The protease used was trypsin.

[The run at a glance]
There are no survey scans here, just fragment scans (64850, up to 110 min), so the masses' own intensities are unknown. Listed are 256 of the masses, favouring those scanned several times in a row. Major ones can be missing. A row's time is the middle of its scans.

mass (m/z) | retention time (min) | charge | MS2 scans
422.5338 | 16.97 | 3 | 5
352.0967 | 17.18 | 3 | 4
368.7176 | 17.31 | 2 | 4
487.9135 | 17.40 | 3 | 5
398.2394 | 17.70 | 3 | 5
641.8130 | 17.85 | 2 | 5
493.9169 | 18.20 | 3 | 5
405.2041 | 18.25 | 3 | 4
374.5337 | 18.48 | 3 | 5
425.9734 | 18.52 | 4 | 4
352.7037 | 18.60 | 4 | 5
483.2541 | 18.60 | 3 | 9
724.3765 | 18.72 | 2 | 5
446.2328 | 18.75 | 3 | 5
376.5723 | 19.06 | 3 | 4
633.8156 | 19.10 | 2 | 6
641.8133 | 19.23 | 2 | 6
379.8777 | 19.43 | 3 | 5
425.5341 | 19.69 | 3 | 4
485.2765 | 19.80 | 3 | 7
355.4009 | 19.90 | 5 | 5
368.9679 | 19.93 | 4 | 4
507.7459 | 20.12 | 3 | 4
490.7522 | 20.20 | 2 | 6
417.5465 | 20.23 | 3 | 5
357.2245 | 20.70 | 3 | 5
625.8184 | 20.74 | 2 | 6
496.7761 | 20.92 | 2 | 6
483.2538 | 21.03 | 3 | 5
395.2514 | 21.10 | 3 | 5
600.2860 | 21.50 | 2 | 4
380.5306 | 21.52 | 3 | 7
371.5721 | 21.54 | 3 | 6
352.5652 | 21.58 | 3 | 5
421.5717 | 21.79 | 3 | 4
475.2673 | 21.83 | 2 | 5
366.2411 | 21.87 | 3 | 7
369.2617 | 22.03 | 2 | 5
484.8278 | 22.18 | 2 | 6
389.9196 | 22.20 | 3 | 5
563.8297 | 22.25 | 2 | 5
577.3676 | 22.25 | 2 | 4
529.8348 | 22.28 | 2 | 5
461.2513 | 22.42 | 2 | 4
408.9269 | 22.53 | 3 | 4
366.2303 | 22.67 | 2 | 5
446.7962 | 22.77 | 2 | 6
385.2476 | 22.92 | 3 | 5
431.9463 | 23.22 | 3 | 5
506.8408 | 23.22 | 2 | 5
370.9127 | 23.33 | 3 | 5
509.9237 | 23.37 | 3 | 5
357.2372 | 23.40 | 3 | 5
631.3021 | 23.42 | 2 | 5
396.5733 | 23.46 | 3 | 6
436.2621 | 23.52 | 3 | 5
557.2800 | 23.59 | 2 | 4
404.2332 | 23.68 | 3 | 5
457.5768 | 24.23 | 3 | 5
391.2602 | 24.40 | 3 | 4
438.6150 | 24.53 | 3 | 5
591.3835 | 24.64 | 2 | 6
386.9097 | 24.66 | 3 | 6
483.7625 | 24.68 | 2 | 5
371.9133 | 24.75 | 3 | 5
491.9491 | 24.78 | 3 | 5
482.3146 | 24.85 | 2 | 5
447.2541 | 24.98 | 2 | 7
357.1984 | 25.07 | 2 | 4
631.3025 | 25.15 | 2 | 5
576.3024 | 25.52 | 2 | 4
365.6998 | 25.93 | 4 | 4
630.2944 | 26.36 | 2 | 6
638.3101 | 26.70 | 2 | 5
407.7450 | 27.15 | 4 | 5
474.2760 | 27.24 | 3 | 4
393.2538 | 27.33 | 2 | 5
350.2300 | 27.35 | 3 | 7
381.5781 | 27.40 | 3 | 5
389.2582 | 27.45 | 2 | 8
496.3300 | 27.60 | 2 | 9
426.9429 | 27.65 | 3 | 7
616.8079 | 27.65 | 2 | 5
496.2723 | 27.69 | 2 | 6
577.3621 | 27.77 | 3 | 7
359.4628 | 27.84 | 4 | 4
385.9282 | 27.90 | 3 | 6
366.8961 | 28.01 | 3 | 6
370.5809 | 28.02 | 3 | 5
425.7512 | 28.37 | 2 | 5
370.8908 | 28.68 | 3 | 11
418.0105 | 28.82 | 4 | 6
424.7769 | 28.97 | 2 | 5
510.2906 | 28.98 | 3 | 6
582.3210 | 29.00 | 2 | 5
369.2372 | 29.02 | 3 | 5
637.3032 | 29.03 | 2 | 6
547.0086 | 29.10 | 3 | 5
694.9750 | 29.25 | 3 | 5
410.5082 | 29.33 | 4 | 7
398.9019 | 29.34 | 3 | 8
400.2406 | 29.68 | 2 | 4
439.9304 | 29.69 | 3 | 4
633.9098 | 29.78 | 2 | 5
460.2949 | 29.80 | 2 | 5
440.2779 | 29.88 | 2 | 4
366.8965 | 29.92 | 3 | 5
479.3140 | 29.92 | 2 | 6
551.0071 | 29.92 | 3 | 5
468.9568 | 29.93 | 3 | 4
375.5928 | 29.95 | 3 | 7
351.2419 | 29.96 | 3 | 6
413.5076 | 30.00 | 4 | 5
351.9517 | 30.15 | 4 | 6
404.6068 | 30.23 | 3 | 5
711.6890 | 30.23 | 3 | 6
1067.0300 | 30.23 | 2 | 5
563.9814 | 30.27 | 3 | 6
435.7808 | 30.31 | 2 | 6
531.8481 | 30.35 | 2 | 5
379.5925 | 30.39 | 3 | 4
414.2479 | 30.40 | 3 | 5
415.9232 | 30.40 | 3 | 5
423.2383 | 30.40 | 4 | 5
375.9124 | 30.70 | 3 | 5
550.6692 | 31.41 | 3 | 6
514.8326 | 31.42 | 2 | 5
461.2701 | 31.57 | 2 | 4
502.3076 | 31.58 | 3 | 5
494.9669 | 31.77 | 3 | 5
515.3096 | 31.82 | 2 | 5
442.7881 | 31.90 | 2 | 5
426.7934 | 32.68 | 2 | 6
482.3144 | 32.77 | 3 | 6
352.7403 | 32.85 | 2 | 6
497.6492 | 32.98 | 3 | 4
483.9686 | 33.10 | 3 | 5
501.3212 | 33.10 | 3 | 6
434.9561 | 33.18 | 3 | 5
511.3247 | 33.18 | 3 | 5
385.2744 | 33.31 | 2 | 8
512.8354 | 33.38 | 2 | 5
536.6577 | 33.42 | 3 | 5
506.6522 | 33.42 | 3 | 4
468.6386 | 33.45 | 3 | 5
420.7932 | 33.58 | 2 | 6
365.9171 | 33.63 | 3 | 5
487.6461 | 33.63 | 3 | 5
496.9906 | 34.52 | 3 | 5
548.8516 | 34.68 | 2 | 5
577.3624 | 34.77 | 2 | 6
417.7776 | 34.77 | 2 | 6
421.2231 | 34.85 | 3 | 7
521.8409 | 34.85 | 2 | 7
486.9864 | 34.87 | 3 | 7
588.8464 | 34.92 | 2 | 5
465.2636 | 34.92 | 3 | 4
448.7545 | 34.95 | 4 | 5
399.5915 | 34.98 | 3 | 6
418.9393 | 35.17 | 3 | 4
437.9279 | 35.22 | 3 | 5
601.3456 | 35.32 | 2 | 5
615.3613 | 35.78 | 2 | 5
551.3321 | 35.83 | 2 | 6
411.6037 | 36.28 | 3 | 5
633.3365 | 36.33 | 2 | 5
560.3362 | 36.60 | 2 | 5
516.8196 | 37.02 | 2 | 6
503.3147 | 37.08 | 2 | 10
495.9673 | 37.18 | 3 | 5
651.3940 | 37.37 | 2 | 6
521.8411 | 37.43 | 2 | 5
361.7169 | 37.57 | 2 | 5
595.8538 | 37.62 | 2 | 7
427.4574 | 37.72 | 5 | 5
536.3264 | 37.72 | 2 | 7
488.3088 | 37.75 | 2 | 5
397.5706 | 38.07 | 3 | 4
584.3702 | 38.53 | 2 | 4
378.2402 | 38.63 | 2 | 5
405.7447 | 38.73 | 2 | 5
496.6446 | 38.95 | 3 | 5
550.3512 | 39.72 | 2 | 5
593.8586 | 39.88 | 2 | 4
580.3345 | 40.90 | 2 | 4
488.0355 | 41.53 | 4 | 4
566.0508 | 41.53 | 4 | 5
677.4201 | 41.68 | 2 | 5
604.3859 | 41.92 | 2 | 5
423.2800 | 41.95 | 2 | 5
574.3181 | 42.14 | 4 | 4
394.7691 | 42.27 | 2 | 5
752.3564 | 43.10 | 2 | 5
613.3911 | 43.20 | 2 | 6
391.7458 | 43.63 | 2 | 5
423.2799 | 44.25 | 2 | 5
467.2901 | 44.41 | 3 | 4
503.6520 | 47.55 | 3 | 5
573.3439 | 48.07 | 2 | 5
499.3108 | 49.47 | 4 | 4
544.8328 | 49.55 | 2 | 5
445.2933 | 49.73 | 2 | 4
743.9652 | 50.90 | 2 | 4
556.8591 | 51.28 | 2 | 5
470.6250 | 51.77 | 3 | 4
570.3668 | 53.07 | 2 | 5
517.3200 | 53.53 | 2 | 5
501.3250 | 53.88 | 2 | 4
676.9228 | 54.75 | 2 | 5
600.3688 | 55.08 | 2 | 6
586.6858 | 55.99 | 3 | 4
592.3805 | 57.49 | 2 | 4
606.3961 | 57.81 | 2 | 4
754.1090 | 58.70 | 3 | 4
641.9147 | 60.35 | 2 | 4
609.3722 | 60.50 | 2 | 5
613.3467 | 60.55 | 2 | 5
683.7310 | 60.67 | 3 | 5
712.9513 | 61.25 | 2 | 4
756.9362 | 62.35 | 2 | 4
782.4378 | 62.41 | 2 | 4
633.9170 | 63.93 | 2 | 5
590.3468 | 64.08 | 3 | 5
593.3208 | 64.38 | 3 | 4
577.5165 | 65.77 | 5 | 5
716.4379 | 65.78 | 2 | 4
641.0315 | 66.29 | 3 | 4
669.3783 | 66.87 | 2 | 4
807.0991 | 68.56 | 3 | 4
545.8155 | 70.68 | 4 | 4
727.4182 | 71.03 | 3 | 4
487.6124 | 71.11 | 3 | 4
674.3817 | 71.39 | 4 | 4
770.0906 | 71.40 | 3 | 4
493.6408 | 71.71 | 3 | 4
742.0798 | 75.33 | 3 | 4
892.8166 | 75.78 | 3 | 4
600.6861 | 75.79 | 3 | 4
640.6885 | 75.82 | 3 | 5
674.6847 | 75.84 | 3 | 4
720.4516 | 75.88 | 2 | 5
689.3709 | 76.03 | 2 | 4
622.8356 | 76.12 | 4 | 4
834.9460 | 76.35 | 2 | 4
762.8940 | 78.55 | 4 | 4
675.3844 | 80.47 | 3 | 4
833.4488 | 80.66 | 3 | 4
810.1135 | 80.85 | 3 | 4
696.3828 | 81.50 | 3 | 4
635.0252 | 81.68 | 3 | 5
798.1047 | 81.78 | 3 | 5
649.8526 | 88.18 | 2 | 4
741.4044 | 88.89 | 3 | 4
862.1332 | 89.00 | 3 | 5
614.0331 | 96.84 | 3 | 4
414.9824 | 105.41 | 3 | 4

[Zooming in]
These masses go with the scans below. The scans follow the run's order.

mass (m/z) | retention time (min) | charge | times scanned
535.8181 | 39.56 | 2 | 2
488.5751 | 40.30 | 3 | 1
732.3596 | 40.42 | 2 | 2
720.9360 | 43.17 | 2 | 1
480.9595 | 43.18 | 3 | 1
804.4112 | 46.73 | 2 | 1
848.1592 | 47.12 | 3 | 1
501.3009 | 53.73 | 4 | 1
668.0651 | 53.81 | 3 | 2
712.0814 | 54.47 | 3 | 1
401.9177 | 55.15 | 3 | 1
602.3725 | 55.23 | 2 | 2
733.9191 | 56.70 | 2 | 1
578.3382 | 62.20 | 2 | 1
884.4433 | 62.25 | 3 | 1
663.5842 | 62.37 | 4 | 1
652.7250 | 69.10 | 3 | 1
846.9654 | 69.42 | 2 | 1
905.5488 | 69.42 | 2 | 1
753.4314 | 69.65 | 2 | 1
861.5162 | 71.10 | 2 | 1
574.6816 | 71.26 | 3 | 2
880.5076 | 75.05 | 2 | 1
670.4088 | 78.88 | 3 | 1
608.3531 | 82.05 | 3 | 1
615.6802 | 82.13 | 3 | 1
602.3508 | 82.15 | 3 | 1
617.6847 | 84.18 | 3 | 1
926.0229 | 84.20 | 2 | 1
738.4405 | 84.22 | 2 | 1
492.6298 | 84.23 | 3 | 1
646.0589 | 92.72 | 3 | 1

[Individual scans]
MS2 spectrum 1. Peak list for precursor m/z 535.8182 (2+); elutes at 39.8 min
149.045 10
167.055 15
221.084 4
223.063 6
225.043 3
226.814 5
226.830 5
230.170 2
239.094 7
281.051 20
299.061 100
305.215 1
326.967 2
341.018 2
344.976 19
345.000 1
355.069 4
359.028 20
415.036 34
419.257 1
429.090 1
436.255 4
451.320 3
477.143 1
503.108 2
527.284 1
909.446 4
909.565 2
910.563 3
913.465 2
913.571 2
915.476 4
Suggested sequence: unknown

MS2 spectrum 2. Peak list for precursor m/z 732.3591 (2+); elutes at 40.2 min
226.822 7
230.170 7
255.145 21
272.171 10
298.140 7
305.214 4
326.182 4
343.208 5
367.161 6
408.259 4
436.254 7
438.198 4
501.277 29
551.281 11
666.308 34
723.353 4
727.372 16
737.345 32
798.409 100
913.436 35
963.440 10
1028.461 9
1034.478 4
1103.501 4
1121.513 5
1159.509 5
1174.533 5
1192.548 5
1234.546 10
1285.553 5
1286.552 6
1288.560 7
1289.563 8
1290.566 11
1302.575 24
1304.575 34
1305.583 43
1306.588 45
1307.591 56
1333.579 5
Suggested sequence: (+304.21)-MDDAPEASAPR
How sure: 99%
Lower-ranked matches: none close
Peak identities: 255.145 = y2-NH3 | 272.171 = y2 | 298.140 = int(APE) | 305.214 = tag ion | 326.182 = y3-NH3 | 343.208 = y3 | 408.259 = a1 | 436.254 = b1 | 501.277 = y5 | 551.281 = b2 | 666.308 = b3 | 723.353 = precursor-H2O 2+ | 727.372 = y7 | 737.345 = b4 | 798.409 = y8 | 913.436 = y9 | 963.440 = b6 | 1028.461 = y10 | 1034.478 = b7 | 1103.501 = b8-H2O | 1121.513 = b8 | 1174.533 = b9-H2O | 1192.548 = b9

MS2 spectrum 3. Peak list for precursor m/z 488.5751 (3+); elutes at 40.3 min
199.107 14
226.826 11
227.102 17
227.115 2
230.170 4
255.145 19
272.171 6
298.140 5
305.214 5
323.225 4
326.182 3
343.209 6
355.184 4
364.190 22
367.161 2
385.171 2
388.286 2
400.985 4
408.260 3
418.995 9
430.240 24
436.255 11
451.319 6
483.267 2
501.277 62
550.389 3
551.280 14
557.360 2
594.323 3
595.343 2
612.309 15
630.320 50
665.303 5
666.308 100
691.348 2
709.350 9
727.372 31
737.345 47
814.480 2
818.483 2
Same neutral mass as scan 2, at another charge and at about the same time. Recurring here: scan 2's b1, b2, b3, b4, y2, y3, y5 and y7.
Suggested sequence: (+304.21)-MDDAPEASAPR
How sure: 99%
Lower-ranked matches: none close
Peak identities: 199.107 = int(PE-CO) | 227.102 = int(PE) | 255.145 = y2-NH3 | 272.171 = y2 | 298.140 = int(APE) | 305.214 = tag ion | 326.182 = y3-NH3 | 343.209 = y3 | 355.184 = y7-H2O 2+ | 364.190 = y7 2+ | 385.171 = int(PEAS) | 408.260 = a1 | 430.240 = y4 | 436.255 = b1 | 483.267 = y5-H2O | 501.277 = y5 | 551.280 = b2 | 612.309 = y6-H2O | 630.320 = y6 | 666.308 = b3 | 709.350 = a4 | 727.372 = y7 | 737.345 = b4

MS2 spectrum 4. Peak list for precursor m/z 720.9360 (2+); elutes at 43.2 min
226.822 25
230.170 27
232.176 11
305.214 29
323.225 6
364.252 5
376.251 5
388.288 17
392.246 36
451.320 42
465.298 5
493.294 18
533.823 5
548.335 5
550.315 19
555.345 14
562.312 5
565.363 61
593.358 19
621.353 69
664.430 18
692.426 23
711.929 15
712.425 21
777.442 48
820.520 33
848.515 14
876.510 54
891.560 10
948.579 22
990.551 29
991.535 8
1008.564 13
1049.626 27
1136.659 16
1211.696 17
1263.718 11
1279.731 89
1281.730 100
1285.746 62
Suggested sequence: (+304.21)-STGAVGVNK(+304.21)
How sure: 99%
Lower-ranked matches: none close
Peak identities: 305.214 = tag ion | 364.252 = a1 | 392.246 = b1 | 451.320 = y1 | 465.298 = a2 | 493.294 = b2 | 548.335 = y2-NH3 | 550.315 = b3 | 565.363 = y2 | 593.358 = a4 | 621.353 = b4 | 664.430 = y3 | 711.929 = precursor-H2O 2+ | 712.425 = precursor-NH3 2+ | 777.442 = b6 | 820.520 = y5 | 848.515 = a7 | 876.510 = b7 | 891.560 = y6 | 948.579 = y7 | 990.551 = b8 | 1049.626 = y8

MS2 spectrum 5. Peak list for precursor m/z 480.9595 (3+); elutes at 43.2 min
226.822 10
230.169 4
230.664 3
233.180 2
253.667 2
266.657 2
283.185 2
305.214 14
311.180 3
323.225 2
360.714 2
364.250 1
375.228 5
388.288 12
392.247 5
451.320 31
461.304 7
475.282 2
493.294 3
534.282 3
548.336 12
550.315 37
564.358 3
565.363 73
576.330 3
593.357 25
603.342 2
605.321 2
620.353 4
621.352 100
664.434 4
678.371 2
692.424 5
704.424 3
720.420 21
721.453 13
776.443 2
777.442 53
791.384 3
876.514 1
The same neutral mass as scan 4, in a different charge state and at about the same time. Shared peaks include that scan's b2, b3, b4, b6, b7, y1, y2 and y3.
Suggested sequence: (+304.21)-STGAVGVNK(+304.21)
How sure: 99%
Lower-ranked matches: none close
Peak identities: 283.185 = y2 2+ | 305.214 = tag ion | 364.250 = a1 | 392.247 = b1 | 451.320 = y1 | 475.282 = precursor-NH3 3+ | 493.294 = b2 | 548.336 = y2-NH3 | 550.315 = b3 | 565.363 = y2 | 593.357 = a4 | 603.342 = b4-H2O | 621.352 = b4 | 664.434 = y3 | 692.424 = a5 | 704.424 = y4-NH3 | 720.420 = b5 | 721.453 = y4 | 777.442 = b6 | 876.514 = b7

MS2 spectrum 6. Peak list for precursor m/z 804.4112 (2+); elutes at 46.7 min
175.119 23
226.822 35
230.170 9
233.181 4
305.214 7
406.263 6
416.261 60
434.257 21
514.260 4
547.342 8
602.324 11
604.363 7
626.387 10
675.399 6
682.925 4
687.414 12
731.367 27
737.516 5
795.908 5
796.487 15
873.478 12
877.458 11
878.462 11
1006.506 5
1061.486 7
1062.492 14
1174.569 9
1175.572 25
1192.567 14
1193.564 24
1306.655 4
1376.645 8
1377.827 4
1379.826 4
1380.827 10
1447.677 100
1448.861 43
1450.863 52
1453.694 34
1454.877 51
Suggested sequence: (+304.21)-ELGASDEADLQR
How sure: 99%
Lower-ranked matches: none close
Peak identities: 175.119 = y1 | 305.214 = tag ion | 406.263 = a1 | 416.261 = y3 | 434.257 = b1 | 514.260 = y4-NH3 | 547.342 = b2 | 602.324 = y5 | 604.363 = b3 | 675.399 = b4 | 731.367 = y6 | 877.458 = b6 | 878.462 = b6 M+1 | 1006.506 = b7 | 1061.486 = y10 | 1174.569 = y11 | 1192.567 = b9

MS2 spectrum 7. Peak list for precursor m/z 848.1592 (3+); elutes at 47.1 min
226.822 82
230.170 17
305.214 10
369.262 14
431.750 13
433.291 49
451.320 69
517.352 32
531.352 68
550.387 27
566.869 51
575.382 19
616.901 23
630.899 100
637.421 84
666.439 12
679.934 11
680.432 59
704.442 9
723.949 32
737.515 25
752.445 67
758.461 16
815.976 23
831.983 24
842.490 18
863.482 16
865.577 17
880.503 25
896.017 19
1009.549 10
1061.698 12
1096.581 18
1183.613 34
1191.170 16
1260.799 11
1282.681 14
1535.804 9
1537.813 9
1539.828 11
Suggested sequence: (+304.21)-K(+304.21)QPVAQVSSEQN(+0.98)SVK(+304.21)
How sure: 99%
Lower-ranked matches: none close
Peak identities: 305.214 = tag ion | 369.262 = b1 2+ | 431.750 = y5-H2O 2+ | 433.291 = b2 2+ | 451.320 = y1 | 531.352 = b4 2+ | 550.387 = y2 | 566.869 = b5 2+ | 630.899 = b6 2+ | 637.421 = y3 | 680.432 = b7 2+ | 723.949 = b8 2+ | 737.515 = b1 | 752.445 = y4 | 758.461 = b9-H2O 2+ | 831.983 = b10 2+ | 842.490 = precursor-NH3 3+ | 863.482 = y5-NH3 | 865.577 = b2 | 880.503 = y5 | 896.017 = b11 2+ | 1009.549 = y6 | 1061.698 = b4 | 1096.581 = y7 | 1183.613 = y8 | 1260.799 = b6 | 1282.681 = y9

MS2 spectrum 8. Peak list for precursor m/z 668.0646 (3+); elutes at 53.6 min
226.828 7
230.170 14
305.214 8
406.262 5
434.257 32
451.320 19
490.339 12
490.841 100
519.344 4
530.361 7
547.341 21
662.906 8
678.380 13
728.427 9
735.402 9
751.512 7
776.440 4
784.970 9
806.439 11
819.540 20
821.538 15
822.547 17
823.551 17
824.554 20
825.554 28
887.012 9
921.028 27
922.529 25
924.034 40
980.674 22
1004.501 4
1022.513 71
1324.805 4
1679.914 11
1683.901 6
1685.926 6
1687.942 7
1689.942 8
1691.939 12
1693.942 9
Suggested sequence: (+304.21)-EIMGATDPK(+304.21)K(+304.21)
How sure: 99%
Lower-ranked matches: none close
Peak identities: 305.214 = tag ion | 406.262 = a1 | 434.257 = b1 | 451.320 = y1 | 490.841 = y3 2+ | 519.344 = a2 | 530.361 = int(PK(+304.21)) | 547.341 = b2 | 662.906 = y7 2+ | 678.380 = b3 | 728.427 = y8 2+ | 735.402 = b4 | 776.440 = b9 2+ | 784.970 = y9 2+ | 806.439 = b5 | 980.674 = y3 | 1004.501 = b7-H2O | 1022.513 = b7 | 1324.805 = y7

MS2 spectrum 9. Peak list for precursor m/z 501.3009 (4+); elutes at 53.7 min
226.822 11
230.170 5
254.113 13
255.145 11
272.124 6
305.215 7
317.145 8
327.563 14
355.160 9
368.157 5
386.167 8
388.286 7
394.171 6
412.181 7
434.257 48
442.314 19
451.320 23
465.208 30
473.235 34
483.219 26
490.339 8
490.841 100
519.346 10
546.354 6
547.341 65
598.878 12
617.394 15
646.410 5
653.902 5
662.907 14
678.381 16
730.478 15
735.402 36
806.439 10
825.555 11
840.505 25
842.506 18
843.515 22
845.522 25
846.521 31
The same neutral mass as scan 8, in a different charge state and at about the same time. The peaks in common include scan 8's b1, b2, b3, b4, b5, y1, y3 2+ and y7 2+.
Suggested sequence: (+304.21)-EIMGATDPK(+304.21)K(+304.21)
How sure: 99%
Lower-ranked matches: none close
Peak identities: 305.215 = tag ion | 327.563 = y3 3+ | 434.257 = b1 | 442.314 = y2 2+ | 451.320 = y1 | 490.841 = y3 2+ | 519.346 = a2 | 547.341 = b2 | 598.878 = y5 2+ | 653.902 = y7-H2O 2+ | 662.907 = y7 2+ | 678.381 = b3 | 735.402 = b4 | 806.439 = b5

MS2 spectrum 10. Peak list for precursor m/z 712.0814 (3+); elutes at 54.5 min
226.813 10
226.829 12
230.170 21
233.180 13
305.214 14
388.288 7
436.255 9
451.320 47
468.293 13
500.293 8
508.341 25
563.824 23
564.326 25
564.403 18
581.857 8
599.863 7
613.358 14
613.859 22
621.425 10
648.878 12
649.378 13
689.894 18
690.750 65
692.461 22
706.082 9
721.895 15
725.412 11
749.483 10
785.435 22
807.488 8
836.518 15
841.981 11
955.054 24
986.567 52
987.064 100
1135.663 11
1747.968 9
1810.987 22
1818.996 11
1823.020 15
Suggested sequence: (+304.21)-M(+15.99)K(+304.21)DLNTDALGK(+304.21)
How sure: 99%
Lower-ranked matches: none close
Peak identities: 305.214 = tag ion | 451.320 = y1 | 500.293 = b3 2+ | 508.341 = y2 | 613.859 = b5 2+ | 621.425 = y3 | 690.750 = precursor-CH4SO 3+ | 692.461 = y4 | 706.082 = precursor-H2O 3+ | 721.895 = b7 2+ | 807.488 = y5 | 1135.663 = y8

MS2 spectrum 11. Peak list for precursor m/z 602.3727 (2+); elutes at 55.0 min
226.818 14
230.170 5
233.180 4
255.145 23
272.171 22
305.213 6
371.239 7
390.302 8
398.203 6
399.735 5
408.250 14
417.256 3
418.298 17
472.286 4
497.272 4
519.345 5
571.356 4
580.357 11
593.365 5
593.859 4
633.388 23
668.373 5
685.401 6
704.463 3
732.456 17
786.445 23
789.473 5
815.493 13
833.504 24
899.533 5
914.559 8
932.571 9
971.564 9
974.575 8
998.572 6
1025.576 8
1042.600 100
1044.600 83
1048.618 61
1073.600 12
Suggested sequence: (+304.21)-ITNVTVPR
How sure: 99%
Lower-ranked matches: none close
Peak identities: 255.145 = y2-NH3 | 272.171 = y2 | 305.213 = tag ion | 371.239 = y3 | 390.302 = a1 | 418.298 = b1 | 472.286 = y4 | 519.345 = b2 | 571.356 = y5 | 593.365 = precursor-H2O 2+ | 593.859 = precursor-NH3 2+ | 633.388 = b3 | 668.373 = y6-NH3 | 685.401 = y6 | 704.463 = a4 | 732.456 = b4 | 786.445 = y7 | 815.493 = b5-H2O | 833.504 = b5 | 914.559 = b6-H2O | 932.571 = b6

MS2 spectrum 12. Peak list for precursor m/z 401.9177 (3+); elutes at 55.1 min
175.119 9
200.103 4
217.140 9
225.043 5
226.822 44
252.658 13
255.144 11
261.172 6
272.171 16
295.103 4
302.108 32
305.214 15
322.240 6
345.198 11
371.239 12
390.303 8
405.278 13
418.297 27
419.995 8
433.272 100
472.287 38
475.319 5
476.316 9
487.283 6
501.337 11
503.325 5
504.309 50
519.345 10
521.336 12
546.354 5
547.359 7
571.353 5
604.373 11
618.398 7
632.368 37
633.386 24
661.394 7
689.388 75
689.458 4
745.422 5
The same neutral mass as scan 11, at another charge and at about the same time. The peaks in common include scan 11's b1, b2, b3, y2, y3, y4 and y5.
Suggested sequence: (+304.21)-ITNVTVPR
How sure: 99%
Lower-ranked matches: none close
Peak identities: 175.119 = y1 | 255.144 = y2-NH3 | 272.171 = y2 | 305.214 = tag ion | 371.239 = y3 | 390.303 = a1 | 418.297 = b1 | 472.287 = y4 | 501.337 = b2-H2O | 519.345 = b2 | 571.353 = y5 | 633.386 = b3

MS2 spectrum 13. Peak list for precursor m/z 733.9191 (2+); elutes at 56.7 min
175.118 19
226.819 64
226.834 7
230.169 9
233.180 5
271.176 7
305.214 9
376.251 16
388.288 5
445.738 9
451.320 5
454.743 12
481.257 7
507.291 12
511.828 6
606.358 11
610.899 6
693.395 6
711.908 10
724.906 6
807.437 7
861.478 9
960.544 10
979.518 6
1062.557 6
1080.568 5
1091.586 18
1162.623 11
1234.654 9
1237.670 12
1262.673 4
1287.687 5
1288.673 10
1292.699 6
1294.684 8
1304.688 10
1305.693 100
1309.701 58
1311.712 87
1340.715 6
Suggested sequence: (+304.21)-AMVSNTATVLR
How sure: 99%
Lower-ranked matches: none close
Peak identities: 175.118 = y1 | 271.176 = y2-NH3 | 305.214 = tag ion | 376.251 = b1 | 507.291 = b2 | 606.358 = b3 | 693.395 = b4 | 724.906 = precursor-H2O 2+ | 807.437 = b5 | 861.478 = y8 | 960.544 = y9 | 979.518 = b7 | 1062.557 = b8-H2O | 1080.568 = b8 | 1091.586 = y10

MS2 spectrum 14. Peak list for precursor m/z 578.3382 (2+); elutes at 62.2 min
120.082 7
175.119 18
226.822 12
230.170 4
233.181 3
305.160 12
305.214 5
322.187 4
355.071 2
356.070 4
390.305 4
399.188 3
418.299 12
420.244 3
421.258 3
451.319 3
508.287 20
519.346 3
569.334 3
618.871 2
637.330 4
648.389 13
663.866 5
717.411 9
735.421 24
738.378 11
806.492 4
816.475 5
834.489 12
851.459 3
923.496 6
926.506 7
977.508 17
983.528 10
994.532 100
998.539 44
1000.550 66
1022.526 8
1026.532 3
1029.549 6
Suggested sequence: (+304.21)-ITESVFR
How sure: 99%
Lower-ranked matches: none close
Peak identities: 120.082 = imm(F) | 175.119 = y1 | 305.160 = y2-NH3 | 305.214 = tag ion | 322.187 = y2 | 390.305 = a1 | 418.299 = b1 | 421.258 = y3 | 508.287 = y4 | 519.346 = b2 | 569.334 = precursor-H2O 2+ | 637.330 = y5 | 648.389 = b3 | 717.411 = b4-H2O | 735.421 = b4 | 738.378 = y6 | 806.492 = a5 | 816.475 = b5-H2O | 834.489 = b5

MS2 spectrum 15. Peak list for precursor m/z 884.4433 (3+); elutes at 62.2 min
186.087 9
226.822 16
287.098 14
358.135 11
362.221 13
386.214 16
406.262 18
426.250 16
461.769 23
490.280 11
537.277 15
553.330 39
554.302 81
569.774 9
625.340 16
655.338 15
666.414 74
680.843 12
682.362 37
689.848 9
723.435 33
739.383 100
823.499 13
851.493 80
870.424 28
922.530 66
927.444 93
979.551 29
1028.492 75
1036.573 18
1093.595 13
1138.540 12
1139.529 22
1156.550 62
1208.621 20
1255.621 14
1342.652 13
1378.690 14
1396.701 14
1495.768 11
Suggested sequence: (+304.21)-TFLGQAGGGDTSVQTGMGGAPAGGPR
How sure: 99%
Lower-ranked matches: none close
Peak identities: 186.087 = int(GQ) | 287.098 = int(GGGD) | 386.214 = y4 | 406.262 = b1 | 537.277 = y6-NH3 | 553.330 = b2 | 554.302 = y6 | 569.774 = y13-H2O 2+ | 625.340 = y7 | 666.414 = b3 | 682.362 = y8 | 723.435 = b4 | 739.383 = y9 | 823.499 = a5 | 851.493 = b5 | 870.424 = y10 | 922.530 = b6 | 927.444 = y11 | 979.551 = b7 | 1028.492 = y12 | 1036.573 = b8 | 1093.595 = b9 | 1138.540 = y13-H2O | 1139.529 = y13-NH3 | 1156.550 = y13 | 1208.621 = b10 | 1255.621 = y14 | 1342.652 = y15 | 1378.690 = b12-H2O | 1396.701 = b12 | 1495.768 = b13

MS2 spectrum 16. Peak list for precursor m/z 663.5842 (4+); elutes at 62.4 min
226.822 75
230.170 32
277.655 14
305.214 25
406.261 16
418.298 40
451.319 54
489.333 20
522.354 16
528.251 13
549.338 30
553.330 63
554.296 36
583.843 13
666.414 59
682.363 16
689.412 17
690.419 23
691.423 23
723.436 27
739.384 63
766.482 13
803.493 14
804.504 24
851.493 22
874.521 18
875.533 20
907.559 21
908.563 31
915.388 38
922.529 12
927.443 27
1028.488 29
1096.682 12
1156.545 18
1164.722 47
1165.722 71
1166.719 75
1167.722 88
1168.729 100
Same neutral mass as scan 15, in a different charge state and at about the same time. Shared peaks include scan 15's b5, b6, y6, y8, y9, y11, y12 and y13.
Suggested sequence: (+304.21)-TFLGQAGGGDTSVQTGMGGAPAGGPR
How sure: 90%
Lower-ranked matches: none close
Peak identities: 277.655 = y6 2+ | 305.214 = tag ion | 406.261 = b1 | 553.330 = b2 | 554.296 = y6 | 666.414 = b3 | 682.363 = y8 | 723.436 = b4 | 739.384 = y9 | 851.493 = b5 | 922.529 = b6 | 927.443 = y11 | 1028.488 = y12 | 1156.545 = y13

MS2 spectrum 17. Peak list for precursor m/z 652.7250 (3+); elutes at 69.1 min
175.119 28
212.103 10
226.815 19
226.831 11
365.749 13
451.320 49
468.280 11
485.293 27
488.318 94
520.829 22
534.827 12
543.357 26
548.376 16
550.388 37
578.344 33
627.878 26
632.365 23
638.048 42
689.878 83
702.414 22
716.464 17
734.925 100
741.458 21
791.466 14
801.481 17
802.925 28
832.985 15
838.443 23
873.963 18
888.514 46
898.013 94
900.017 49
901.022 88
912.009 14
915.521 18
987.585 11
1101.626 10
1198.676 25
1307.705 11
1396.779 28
Suggested sequence: (+304.21)-RVPTPNVSVVDLTVR
How sure: 99%
Lower-ranked matches: none close
Peak identities: 175.119 = y1 | 212.103 = int(PN) | 485.293 = b6 2+ | 488.318 = y4 | 534.827 = b7 2+ | 543.357 = b2-NH3 | 578.344 = b8 2+ | 627.878 = b9 2+ | 702.414 = y6 | 734.925 = b11 2+ | 741.458 = b4-NH3 | 791.466 = b12 2+ | 801.481 = y7 | 832.985 = b13-H2O 2+ | 888.514 = y8 | 987.585 = y9 | 1101.626 = y10 | 1198.676 = y11 | 1396.779 = y13

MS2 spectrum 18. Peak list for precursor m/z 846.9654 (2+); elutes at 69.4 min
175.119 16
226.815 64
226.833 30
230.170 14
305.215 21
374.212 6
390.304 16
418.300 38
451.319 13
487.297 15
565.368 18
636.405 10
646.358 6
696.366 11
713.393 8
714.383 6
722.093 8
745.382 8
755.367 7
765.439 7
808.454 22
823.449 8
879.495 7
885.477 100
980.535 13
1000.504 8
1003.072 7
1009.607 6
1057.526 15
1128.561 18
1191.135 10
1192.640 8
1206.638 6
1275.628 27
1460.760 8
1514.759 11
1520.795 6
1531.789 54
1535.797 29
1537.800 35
Suggested sequence: (+304.21)-LFAGN(+0.98)ATPELAQR
How sure: 99%
Lower-ranked matches: none close
Peak identities: 175.119 = y1 | 305.215 = tag ion | 374.212 = y3 | 390.304 = a1 | 418.300 = b1 | 487.297 = y4 | 565.368 = b2 | 636.405 = b3 | 696.366 = y6-NH3 | 713.393 = y6 | 808.454 = b5 | 879.495 = b6 | 885.477 = y8 | 980.535 = b7 | 1000.504 = y9 | 1057.526 = y10 | 1128.561 = y11 | 1206.638 = b9 | 1275.628 = y12

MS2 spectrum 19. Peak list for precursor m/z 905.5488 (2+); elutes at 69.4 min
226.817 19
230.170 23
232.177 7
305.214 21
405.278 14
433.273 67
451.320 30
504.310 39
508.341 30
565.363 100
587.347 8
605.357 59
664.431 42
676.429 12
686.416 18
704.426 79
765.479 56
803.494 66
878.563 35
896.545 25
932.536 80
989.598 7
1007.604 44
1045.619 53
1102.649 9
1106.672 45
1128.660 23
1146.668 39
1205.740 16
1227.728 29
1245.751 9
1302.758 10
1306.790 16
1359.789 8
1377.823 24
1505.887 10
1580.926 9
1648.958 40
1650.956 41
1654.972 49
Suggested sequence: (+304.21)-QATVVELTVGGK(+304.21)
How sure: 99%
Lower-ranked matches: none close
Peak identities: 305.214 = tag ion | 405.278 = a1 | 433.273 = b1 | 451.320 = y1 | 504.310 = b2 | 508.341 = y2 | 565.363 = y3 | 587.347 = b3-H2O | 605.357 = b3 | 664.431 = y4 | 676.429 = a4 | 686.416 = b4-H2O | 704.426 = b4 | 765.479 = y5 | 803.494 = b5 | 878.563 = y6 | 896.545 = precursor-H2O 2+ | 932.536 = b6 | 989.598 = y7-H2O | 1007.604 = y7 | 1045.619 = b7 | 1106.672 = y8 | 1128.660 = b8-H2O | 1146.668 = b8 | 1205.740 = y9 | 1227.728 = b9-H2O | 1302.758 = b10 | 1306.790 = y10 | 1359.789 = b11 | 1377.823 = y11

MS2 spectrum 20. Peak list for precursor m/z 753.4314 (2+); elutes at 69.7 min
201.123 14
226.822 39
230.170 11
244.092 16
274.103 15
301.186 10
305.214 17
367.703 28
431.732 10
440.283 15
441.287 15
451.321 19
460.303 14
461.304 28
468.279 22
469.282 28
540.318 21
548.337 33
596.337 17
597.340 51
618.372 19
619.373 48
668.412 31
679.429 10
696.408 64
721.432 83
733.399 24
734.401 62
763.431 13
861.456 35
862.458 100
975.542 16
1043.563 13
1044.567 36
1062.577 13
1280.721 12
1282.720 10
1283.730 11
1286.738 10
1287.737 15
Suggested sequence: (+304.21)-M(+15.99)LFDVEK(+304.21)
How sure: 90%
Lower-ranked matches: none close
Peak identities: 305.214 = tag ion | 451.321 = y1 | 679.429 = y3 | 721.432 = precursor-CH4SO 2+ | 763.431 = b4-CH4SO

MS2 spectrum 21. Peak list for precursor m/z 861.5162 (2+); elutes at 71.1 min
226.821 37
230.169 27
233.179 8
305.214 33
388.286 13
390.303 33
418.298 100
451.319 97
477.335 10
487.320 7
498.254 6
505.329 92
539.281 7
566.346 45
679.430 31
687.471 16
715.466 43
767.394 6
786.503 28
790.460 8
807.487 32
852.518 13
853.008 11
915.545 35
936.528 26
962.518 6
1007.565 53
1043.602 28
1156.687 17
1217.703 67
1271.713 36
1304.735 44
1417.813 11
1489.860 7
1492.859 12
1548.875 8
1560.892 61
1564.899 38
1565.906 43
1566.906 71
Suggested sequence: (+304.21)-LSPIAEQLDK(+304.21)
How sure: 99%
Lower-ranked matches: none close
Peak identities: 305.214 = tag ion | 390.303 = a1 | 418.298 = b1 | 451.319 = y1 | 477.335 = a2 | 487.320 = b2-H2O | 505.329 = b2 | 539.281 = int(PIAEQ) | 566.346 = y2 | 679.430 = y3 | 687.471 = a4 | 715.466 = b4 | 786.503 = b5 | 790.460 = y4-NH3 | 807.487 = y4 | 852.518 = precursor-H2O 2+ | 853.008 = precursor-NH3 2+ | 915.545 = b6 | 936.528 = y5 | 1007.565 = y6 | 1043.602 = b7 | 1156.687 = b8 | 1217.703 = y8 | 1271.713 = b9 | 1304.735 = y9

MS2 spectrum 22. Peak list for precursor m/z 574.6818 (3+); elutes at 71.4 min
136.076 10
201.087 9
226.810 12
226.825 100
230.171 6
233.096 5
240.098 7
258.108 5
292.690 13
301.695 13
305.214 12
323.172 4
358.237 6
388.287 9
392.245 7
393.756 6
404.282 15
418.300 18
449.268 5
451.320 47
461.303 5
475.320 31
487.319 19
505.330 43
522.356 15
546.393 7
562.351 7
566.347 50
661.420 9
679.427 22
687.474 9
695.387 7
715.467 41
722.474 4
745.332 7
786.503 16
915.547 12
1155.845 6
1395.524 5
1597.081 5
The same neutral mass as scan 21, in a different charge state and at about the same time. Recurring here: scan 21's b1, b2, b4, b5, b6, y1, y2 and y3.
Suggested sequence: (+304.21)-LSPIAEQLDK(+304.21)
How sure: 99%
Lower-ranked matches: none close
Peak identities: 201.087 = int(AE) | 240.098 = int(EQ-H2O) | 258.108 = int(EQ) | 305.214 = tag ion | 418.300 = b1 | 451.320 = y1 | 487.319 = b2-H2O | 505.330 = b2 | 566.347 = y2 | 661.420 = y3-H2O | 679.427 = y3 | 687.474 = a4 | 715.467 = b4 | 786.503 = b5 | 915.547 = b6

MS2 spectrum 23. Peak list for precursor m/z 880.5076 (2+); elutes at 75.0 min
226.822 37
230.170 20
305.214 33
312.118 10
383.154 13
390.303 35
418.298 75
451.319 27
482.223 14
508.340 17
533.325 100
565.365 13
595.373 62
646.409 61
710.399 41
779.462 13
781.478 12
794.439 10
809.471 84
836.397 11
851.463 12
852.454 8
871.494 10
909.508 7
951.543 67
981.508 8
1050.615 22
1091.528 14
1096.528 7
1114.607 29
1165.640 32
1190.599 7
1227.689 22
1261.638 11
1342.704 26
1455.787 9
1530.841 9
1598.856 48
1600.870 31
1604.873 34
Suggested sequence: (+304.21)-IDIYAAVDSGK(+304.21)
How sure: 99%
Lower-ranked matches: none close
Peak identities: 305.214 = tag ion | 390.303 = a1 | 418.298 = b1 | 451.319 = y1 | 508.340 = y2 | 533.325 = b2 | 595.373 = y3 | 646.409 = b3 | 710.399 = y4 | 781.478 = a4 | 809.471 = b4 | 871.494 = precursor-H2O 2+ | 951.543 = b6 | 1050.615 = b7 | 1114.607 = y8 | 1165.640 = b8 | 1227.689 = y9 | 1342.704 = y10

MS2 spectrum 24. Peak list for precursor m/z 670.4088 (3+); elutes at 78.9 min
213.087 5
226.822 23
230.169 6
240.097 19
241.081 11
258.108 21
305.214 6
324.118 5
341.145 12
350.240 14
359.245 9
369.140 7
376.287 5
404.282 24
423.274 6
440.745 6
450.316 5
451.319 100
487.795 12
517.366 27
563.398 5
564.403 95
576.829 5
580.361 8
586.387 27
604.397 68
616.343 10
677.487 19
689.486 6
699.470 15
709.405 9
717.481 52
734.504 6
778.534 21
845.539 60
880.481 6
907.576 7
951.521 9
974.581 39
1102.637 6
Suggested sequence: (+304.21)-VLSLQEQETLIK(+304.21)
How sure: 99%
Lower-ranked matches: none close
Peak identities: 240.097 = int(QE-H2O) | 258.108 = int(QE) | 305.214 = tag ion | 376.287 = a1 | 404.282 = b1 | 451.319 = y1 | 517.366 = b2 | 564.403 = y2 | 586.387 = b3-H2O | 604.397 = b3 | 677.487 = y3 | 689.486 = a4 | 699.470 = b4-H2O | 717.481 = b4 | 778.534 = y4 | 845.539 = b5 | 907.576 = y5 | 974.581 = b6 | 1102.637 = b7

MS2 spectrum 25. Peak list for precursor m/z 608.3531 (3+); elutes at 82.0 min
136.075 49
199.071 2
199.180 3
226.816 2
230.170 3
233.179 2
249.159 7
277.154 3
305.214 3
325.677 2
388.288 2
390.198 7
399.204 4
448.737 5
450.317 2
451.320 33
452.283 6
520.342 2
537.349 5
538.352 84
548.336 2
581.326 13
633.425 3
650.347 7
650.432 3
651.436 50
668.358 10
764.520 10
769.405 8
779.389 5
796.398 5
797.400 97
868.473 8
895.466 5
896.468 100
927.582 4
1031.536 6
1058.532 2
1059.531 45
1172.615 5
Suggested sequence: (+304.21)-FESEVYILSK(+304.21)
How sure: 99%
Lower-ranked matches: none close
Peak identities: 136.075 = imm(Y) | 249.159 = int(YI-CO) | 277.154 = int(YI) | 305.214 = tag ion | 451.320 = y1 | 452.283 = b1 | 520.342 = y2-H2O | 538.352 = y2 | 581.326 = b2 | 633.425 = y3-H2O | 650.347 = b3-H2O | 651.436 = y3 | 668.358 = b3 | 764.520 = y4 | 769.405 = a4 | 779.389 = b4-H2O | 797.400 = b4 | 868.473 = a5 | 896.468 = b5 | 927.582 = y5 | 1031.536 = a6 | 1059.531 = b6 | 1172.615 = b7

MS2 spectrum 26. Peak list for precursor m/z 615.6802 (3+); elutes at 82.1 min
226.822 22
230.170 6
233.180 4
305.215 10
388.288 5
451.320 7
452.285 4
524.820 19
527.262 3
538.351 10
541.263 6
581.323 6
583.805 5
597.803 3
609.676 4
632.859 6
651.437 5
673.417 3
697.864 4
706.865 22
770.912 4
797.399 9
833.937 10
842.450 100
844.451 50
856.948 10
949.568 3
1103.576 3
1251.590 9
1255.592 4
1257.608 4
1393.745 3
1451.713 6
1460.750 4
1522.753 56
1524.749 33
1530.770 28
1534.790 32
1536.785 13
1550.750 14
Suggested sequence: not identified

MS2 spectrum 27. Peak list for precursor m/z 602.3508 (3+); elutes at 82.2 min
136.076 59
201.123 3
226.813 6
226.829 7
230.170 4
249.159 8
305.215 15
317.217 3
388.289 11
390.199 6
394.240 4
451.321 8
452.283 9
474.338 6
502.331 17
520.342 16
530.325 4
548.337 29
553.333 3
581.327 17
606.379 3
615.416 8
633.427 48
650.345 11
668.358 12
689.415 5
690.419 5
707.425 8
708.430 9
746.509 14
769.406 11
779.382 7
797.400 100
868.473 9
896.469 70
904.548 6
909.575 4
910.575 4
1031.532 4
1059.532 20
Compared with scan 25, the neutral mass is about 18.01 Da lighter. The peaks in common include scan 25's b1, b2, b3, b4, b5, b6 and y1. Shifted by that mass: scan 25's y2 to 520.342, y3 to 633.427, y4 to 746.509, y5 to 909.575.
Suggested sequence: (+304.21)-FESEVYILS(-18.01)K(+304.21)
How sure: 90%
Lower-ranked matches: none close
Peak identities: 136.076 = imm(Y) | 305.215 = tag ion | 317.217 = y3 2+ | 451.321 = y1 | 452.283 = b1 | 502.331 = y2-H2O | 520.342 = y2 | 553.333 = a2 | 581.327 = b2 | 615.416 = y3-H2O | 633.427 = y3 | 650.345 = b3-H2O | 668.358 = b3 | 746.509 = y4 | 769.406 = a4 | 797.400 = b4 | 868.473 = a5 | 896.469 = b5 | 909.575 = y5 | 910.575 = y5 M+1 | 1031.532 = a6 | 1059.532 = b6

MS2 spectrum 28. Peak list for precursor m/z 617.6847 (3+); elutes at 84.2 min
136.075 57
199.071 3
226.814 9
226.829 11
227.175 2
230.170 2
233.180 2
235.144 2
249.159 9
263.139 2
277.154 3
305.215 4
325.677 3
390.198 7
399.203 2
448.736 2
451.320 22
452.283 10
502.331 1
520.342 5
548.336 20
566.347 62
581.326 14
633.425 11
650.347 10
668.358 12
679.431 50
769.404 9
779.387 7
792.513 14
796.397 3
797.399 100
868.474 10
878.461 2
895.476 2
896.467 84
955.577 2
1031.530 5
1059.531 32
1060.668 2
Against scan 25, this peptide measures about 27.99 Da heavier. Recurring here: that scan's b1, b2, b3, b4, b5, b6 and y1. Shifted by that mass: that scan's y2 to 566.347, y3 to 679.431, y4 to 792.513, y5 to 955.577.
Suggested sequence: (+304.21)-FESEVYILS(+27.99)K(+304.21)
How sure: 90%
Lower-ranked matches: none close
Peak identities: 136.075 = imm(Y) | 227.175 = int(IL) | 235.144 = int(VY-CO) | 249.159 = int(YI-CO) | 263.139 = int(VY) | 277.154 = int(YI) | 305.215 = tag ion | 451.320 = y1 | 452.283 = b1 | 548.336 = y2-H2O | 566.347 = y2 | 581.326 = b2 | 650.347 = b3-H2O | 668.358 = b3 | 679.431 = y3 | 769.404 = a4 | 779.387 = b4-H2O | 792.513 = y4 | 797.399 = b4 | 868.474 = a5 | 878.461 = b5-H2O | 896.467 = b5 | 955.577 = y5 | 1031.530 = a6 | 1059.531 = b6

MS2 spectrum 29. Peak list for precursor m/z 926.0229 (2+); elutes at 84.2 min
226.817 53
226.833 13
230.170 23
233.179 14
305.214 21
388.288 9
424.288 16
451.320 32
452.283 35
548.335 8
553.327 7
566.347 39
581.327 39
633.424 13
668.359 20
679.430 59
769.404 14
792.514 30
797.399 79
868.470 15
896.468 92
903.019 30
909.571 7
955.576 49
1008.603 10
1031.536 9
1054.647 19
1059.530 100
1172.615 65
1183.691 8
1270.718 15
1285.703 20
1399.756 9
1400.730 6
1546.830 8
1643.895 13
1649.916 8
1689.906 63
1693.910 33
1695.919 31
The same neutral mass as scan 28, in a different charge state and at about the same time. The peaks in common include scan 28's b4, b5, b6, y1, y2, y3, y4 and y5.
Suggested sequence: (+304.21)-FESEVYILS(+27.99)K(+304.21)
How sure: 90%
Lower-ranked matches: none close
Peak identities: 305.214 = tag ion | 424.288 = a1 | 451.320 = y1 | 452.283 = b1 | 548.335 = y2-H2O | 553.327 = a2 | 566.347 = y2 | 581.327 = b2 | 668.359 = b3 | 679.430 = y3 | 769.404 = a4 | 792.514 = y4 | 797.399 = b4 | 868.470 = a5 | 896.468 = b5 | 955.576 = y5 | 1031.536 = a6 | 1054.647 = y6 | 1059.530 = b6 | 1172.615 = b7 | 1183.691 = y7 | 1270.718 = y8 | 1285.703 = b8 | 1399.756 = y9 | 1400.730 = b9

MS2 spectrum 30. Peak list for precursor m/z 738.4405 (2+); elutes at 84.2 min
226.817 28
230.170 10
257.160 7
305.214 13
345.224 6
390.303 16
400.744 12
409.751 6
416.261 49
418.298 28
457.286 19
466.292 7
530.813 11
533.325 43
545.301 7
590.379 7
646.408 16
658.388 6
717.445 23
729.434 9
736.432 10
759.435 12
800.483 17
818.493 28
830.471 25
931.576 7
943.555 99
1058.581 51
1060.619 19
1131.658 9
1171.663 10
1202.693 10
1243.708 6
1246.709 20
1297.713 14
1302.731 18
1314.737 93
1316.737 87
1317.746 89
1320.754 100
Suggested sequence: (+304.21)-IDIATLEAAVR
How sure: 99%
Lower-ranked matches: none close
Peak identities: 257.160 = y2-NH3 | 305.214 = tag ion | 345.224 = y3 | 390.303 = a1 | 416.261 = y4 | 418.298 = b1 | 533.325 = b2 | 545.301 = y5 | 646.408 = b3 | 658.388 = y6 | 717.445 = b4 | 729.434 = precursor-H2O 2+ | 759.435 = y7 | 800.483 = b5-H2O | 818.493 = b5 | 830.471 = y8 | 931.576 = b6 | 943.555 = y9 | 1058.581 = y10 | 1060.619 = b7 | 1131.658 = b8 | 1202.693 = b9

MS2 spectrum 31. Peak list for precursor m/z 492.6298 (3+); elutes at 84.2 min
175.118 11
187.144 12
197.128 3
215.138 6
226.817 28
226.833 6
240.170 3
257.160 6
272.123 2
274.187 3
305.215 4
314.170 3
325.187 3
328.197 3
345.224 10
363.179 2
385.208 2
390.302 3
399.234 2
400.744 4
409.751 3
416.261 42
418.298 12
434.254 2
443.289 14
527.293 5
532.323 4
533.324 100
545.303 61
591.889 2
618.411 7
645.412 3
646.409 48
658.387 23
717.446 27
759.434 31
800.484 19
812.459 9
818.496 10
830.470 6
Same neutral mass as scan 30, in a different charge state and at about the same time. Recurring here: scan 30's b4, b5, y3, y4, y5, y6, y7 and y8.
Suggested sequence: (+304.21)-IDIATLEAAVR
How sure: 99%
Lower-ranked matches: none close
Peak identities: 175.118 = y1 | 187.144 = int(TL-CO) | 197.128 = int(TL-H2O) | 215.138 = int(TL) | 257.160 = y2-NH3 | 272.123 = int(EAA) | 274.187 = y2 | 305.215 = tag ion | 314.170 = int(LEA) | 328.197 = y3-NH3 | 345.224 = y3 | 385.208 = int(LEAA) | 390.302 = a1 | 399.234 = y4-NH3 | 416.261 = y4 | 418.298 = b1 | 527.293 = y5-H2O | 533.324 = b2 | 545.303 = y5 | 618.411 = a3 | 646.409 = b3 | 658.387 = y6 | 717.446 = b4 | 759.434 = y7 | 800.484 = b5-H2O | 812.459 = y8-H2O | 818.496 = b5 | 830.470 = y8

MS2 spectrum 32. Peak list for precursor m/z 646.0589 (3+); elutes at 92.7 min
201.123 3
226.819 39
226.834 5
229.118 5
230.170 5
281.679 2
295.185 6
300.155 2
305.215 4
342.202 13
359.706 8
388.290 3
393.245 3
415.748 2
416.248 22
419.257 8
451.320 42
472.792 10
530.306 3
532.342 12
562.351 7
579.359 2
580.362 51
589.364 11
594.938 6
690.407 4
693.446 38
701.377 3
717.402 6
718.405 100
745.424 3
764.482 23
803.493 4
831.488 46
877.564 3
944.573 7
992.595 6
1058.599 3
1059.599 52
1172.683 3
Suggested sequence: (+304.21)-NIGEIIDIALEK(+304.21)
How sure: 99%
Lower-ranked matches: none close
Peak identities: 201.123 = int(ID-CO) | 229.118 = int(ID) | 281.679 = y2-H2O 2+ | 300.155 = int(IGE) | 305.215 = tag ion | 342.202 = int(IID) | 419.257 = b1 | 451.320 = y1 | 532.342 = b2 | 562.351 = y2-H2O | 580.362 = y2 | 589.364 = b3 | 690.407 = a4 | 693.446 = y3 | 701.377 = b4-NH3 | 718.405 = b4 | 764.482 = y4 | 803.493 = a5 | 831.488 = b5 | 877.564 = y5 | 944.573 = b6 | 992.595 = y6 | 1059.599 = b7 | 1172.683 = b8

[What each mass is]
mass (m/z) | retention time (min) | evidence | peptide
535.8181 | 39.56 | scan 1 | no label
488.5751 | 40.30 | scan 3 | (+304.21)-MDDAPEASAPR
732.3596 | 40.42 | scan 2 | (+304.21)-MDDAPEASAPR
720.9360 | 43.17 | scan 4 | (+304.21)-STGAVGVNK(+304.21)
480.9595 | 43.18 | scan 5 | (+304.21)-STGAVGVNK(+304.21)
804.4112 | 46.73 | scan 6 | (+304.21)-ELGASDEADLQR
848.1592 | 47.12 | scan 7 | (+304.21)-K(+304.21)QPVAQVSSEQN(+0.98)SVK(+304.21)
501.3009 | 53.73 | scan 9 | (+304.21)-EIMGATDPK(+304.21)K(+304.21)
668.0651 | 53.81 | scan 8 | (+304.21)-EIMGATDPK(+304.21)K(+304.21)
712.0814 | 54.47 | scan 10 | (+304.21)-M(+15.99)K(+304.21)DLNTDALGK(+304.21)
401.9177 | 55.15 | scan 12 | (+304.21)-ITNVTVPR
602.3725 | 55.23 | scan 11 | (+304.21)-ITNVTVPR
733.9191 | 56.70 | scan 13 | (+304.21)-AMVSNTATVLR
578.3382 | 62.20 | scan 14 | (+304.21)-ITESVFR
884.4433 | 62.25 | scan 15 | (+304.21)-TFLGQAGGGDTSVQTGMGGAPAGGPR
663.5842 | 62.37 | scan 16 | (+304.21)-TFLGQAGGGDTSVQTGMGGAPAGGPR
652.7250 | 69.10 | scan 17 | (+304.21)-RVPTPNVSVVDLTVR
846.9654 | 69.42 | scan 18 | (+304.21)-LFAGN(+0.98)ATPELAQR
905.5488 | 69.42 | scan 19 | (+304.21)-QATVVELTVGGK(+304.21)
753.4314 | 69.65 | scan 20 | (+304.21)-M(+15.99)LFDVEK(+304.21)
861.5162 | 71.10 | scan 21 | (+304.21)-LSPIAEQLDK(+304.21)
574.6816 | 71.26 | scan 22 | (+304.21)-LSPIAEQLDK(+304.21)
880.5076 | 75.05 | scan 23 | (+304.21)-IDIYAAVDSGK(+304.21)
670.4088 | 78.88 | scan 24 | (+304.21)-VLSLQEQETLIK(+304.21)
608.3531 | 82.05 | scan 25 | (+304.21)-FESEVYILSK(+304.21)
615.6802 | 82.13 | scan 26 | no label
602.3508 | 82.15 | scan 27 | (+304.21)-FESEVYILS(-18.01)K(+304.21)
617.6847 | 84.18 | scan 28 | (+304.21)-FESEVYILS(+27.99)K(+304.21)
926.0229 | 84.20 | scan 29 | (+304.21)-FESEVYILS(+27.99)K(+304.21)
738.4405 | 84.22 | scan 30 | (+304.21)-IDIATLEAAVR
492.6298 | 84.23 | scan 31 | (+304.21)-IDIATLEAAVR
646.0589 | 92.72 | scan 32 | (+304.21)-NIGEIIDIALEK(+304.21)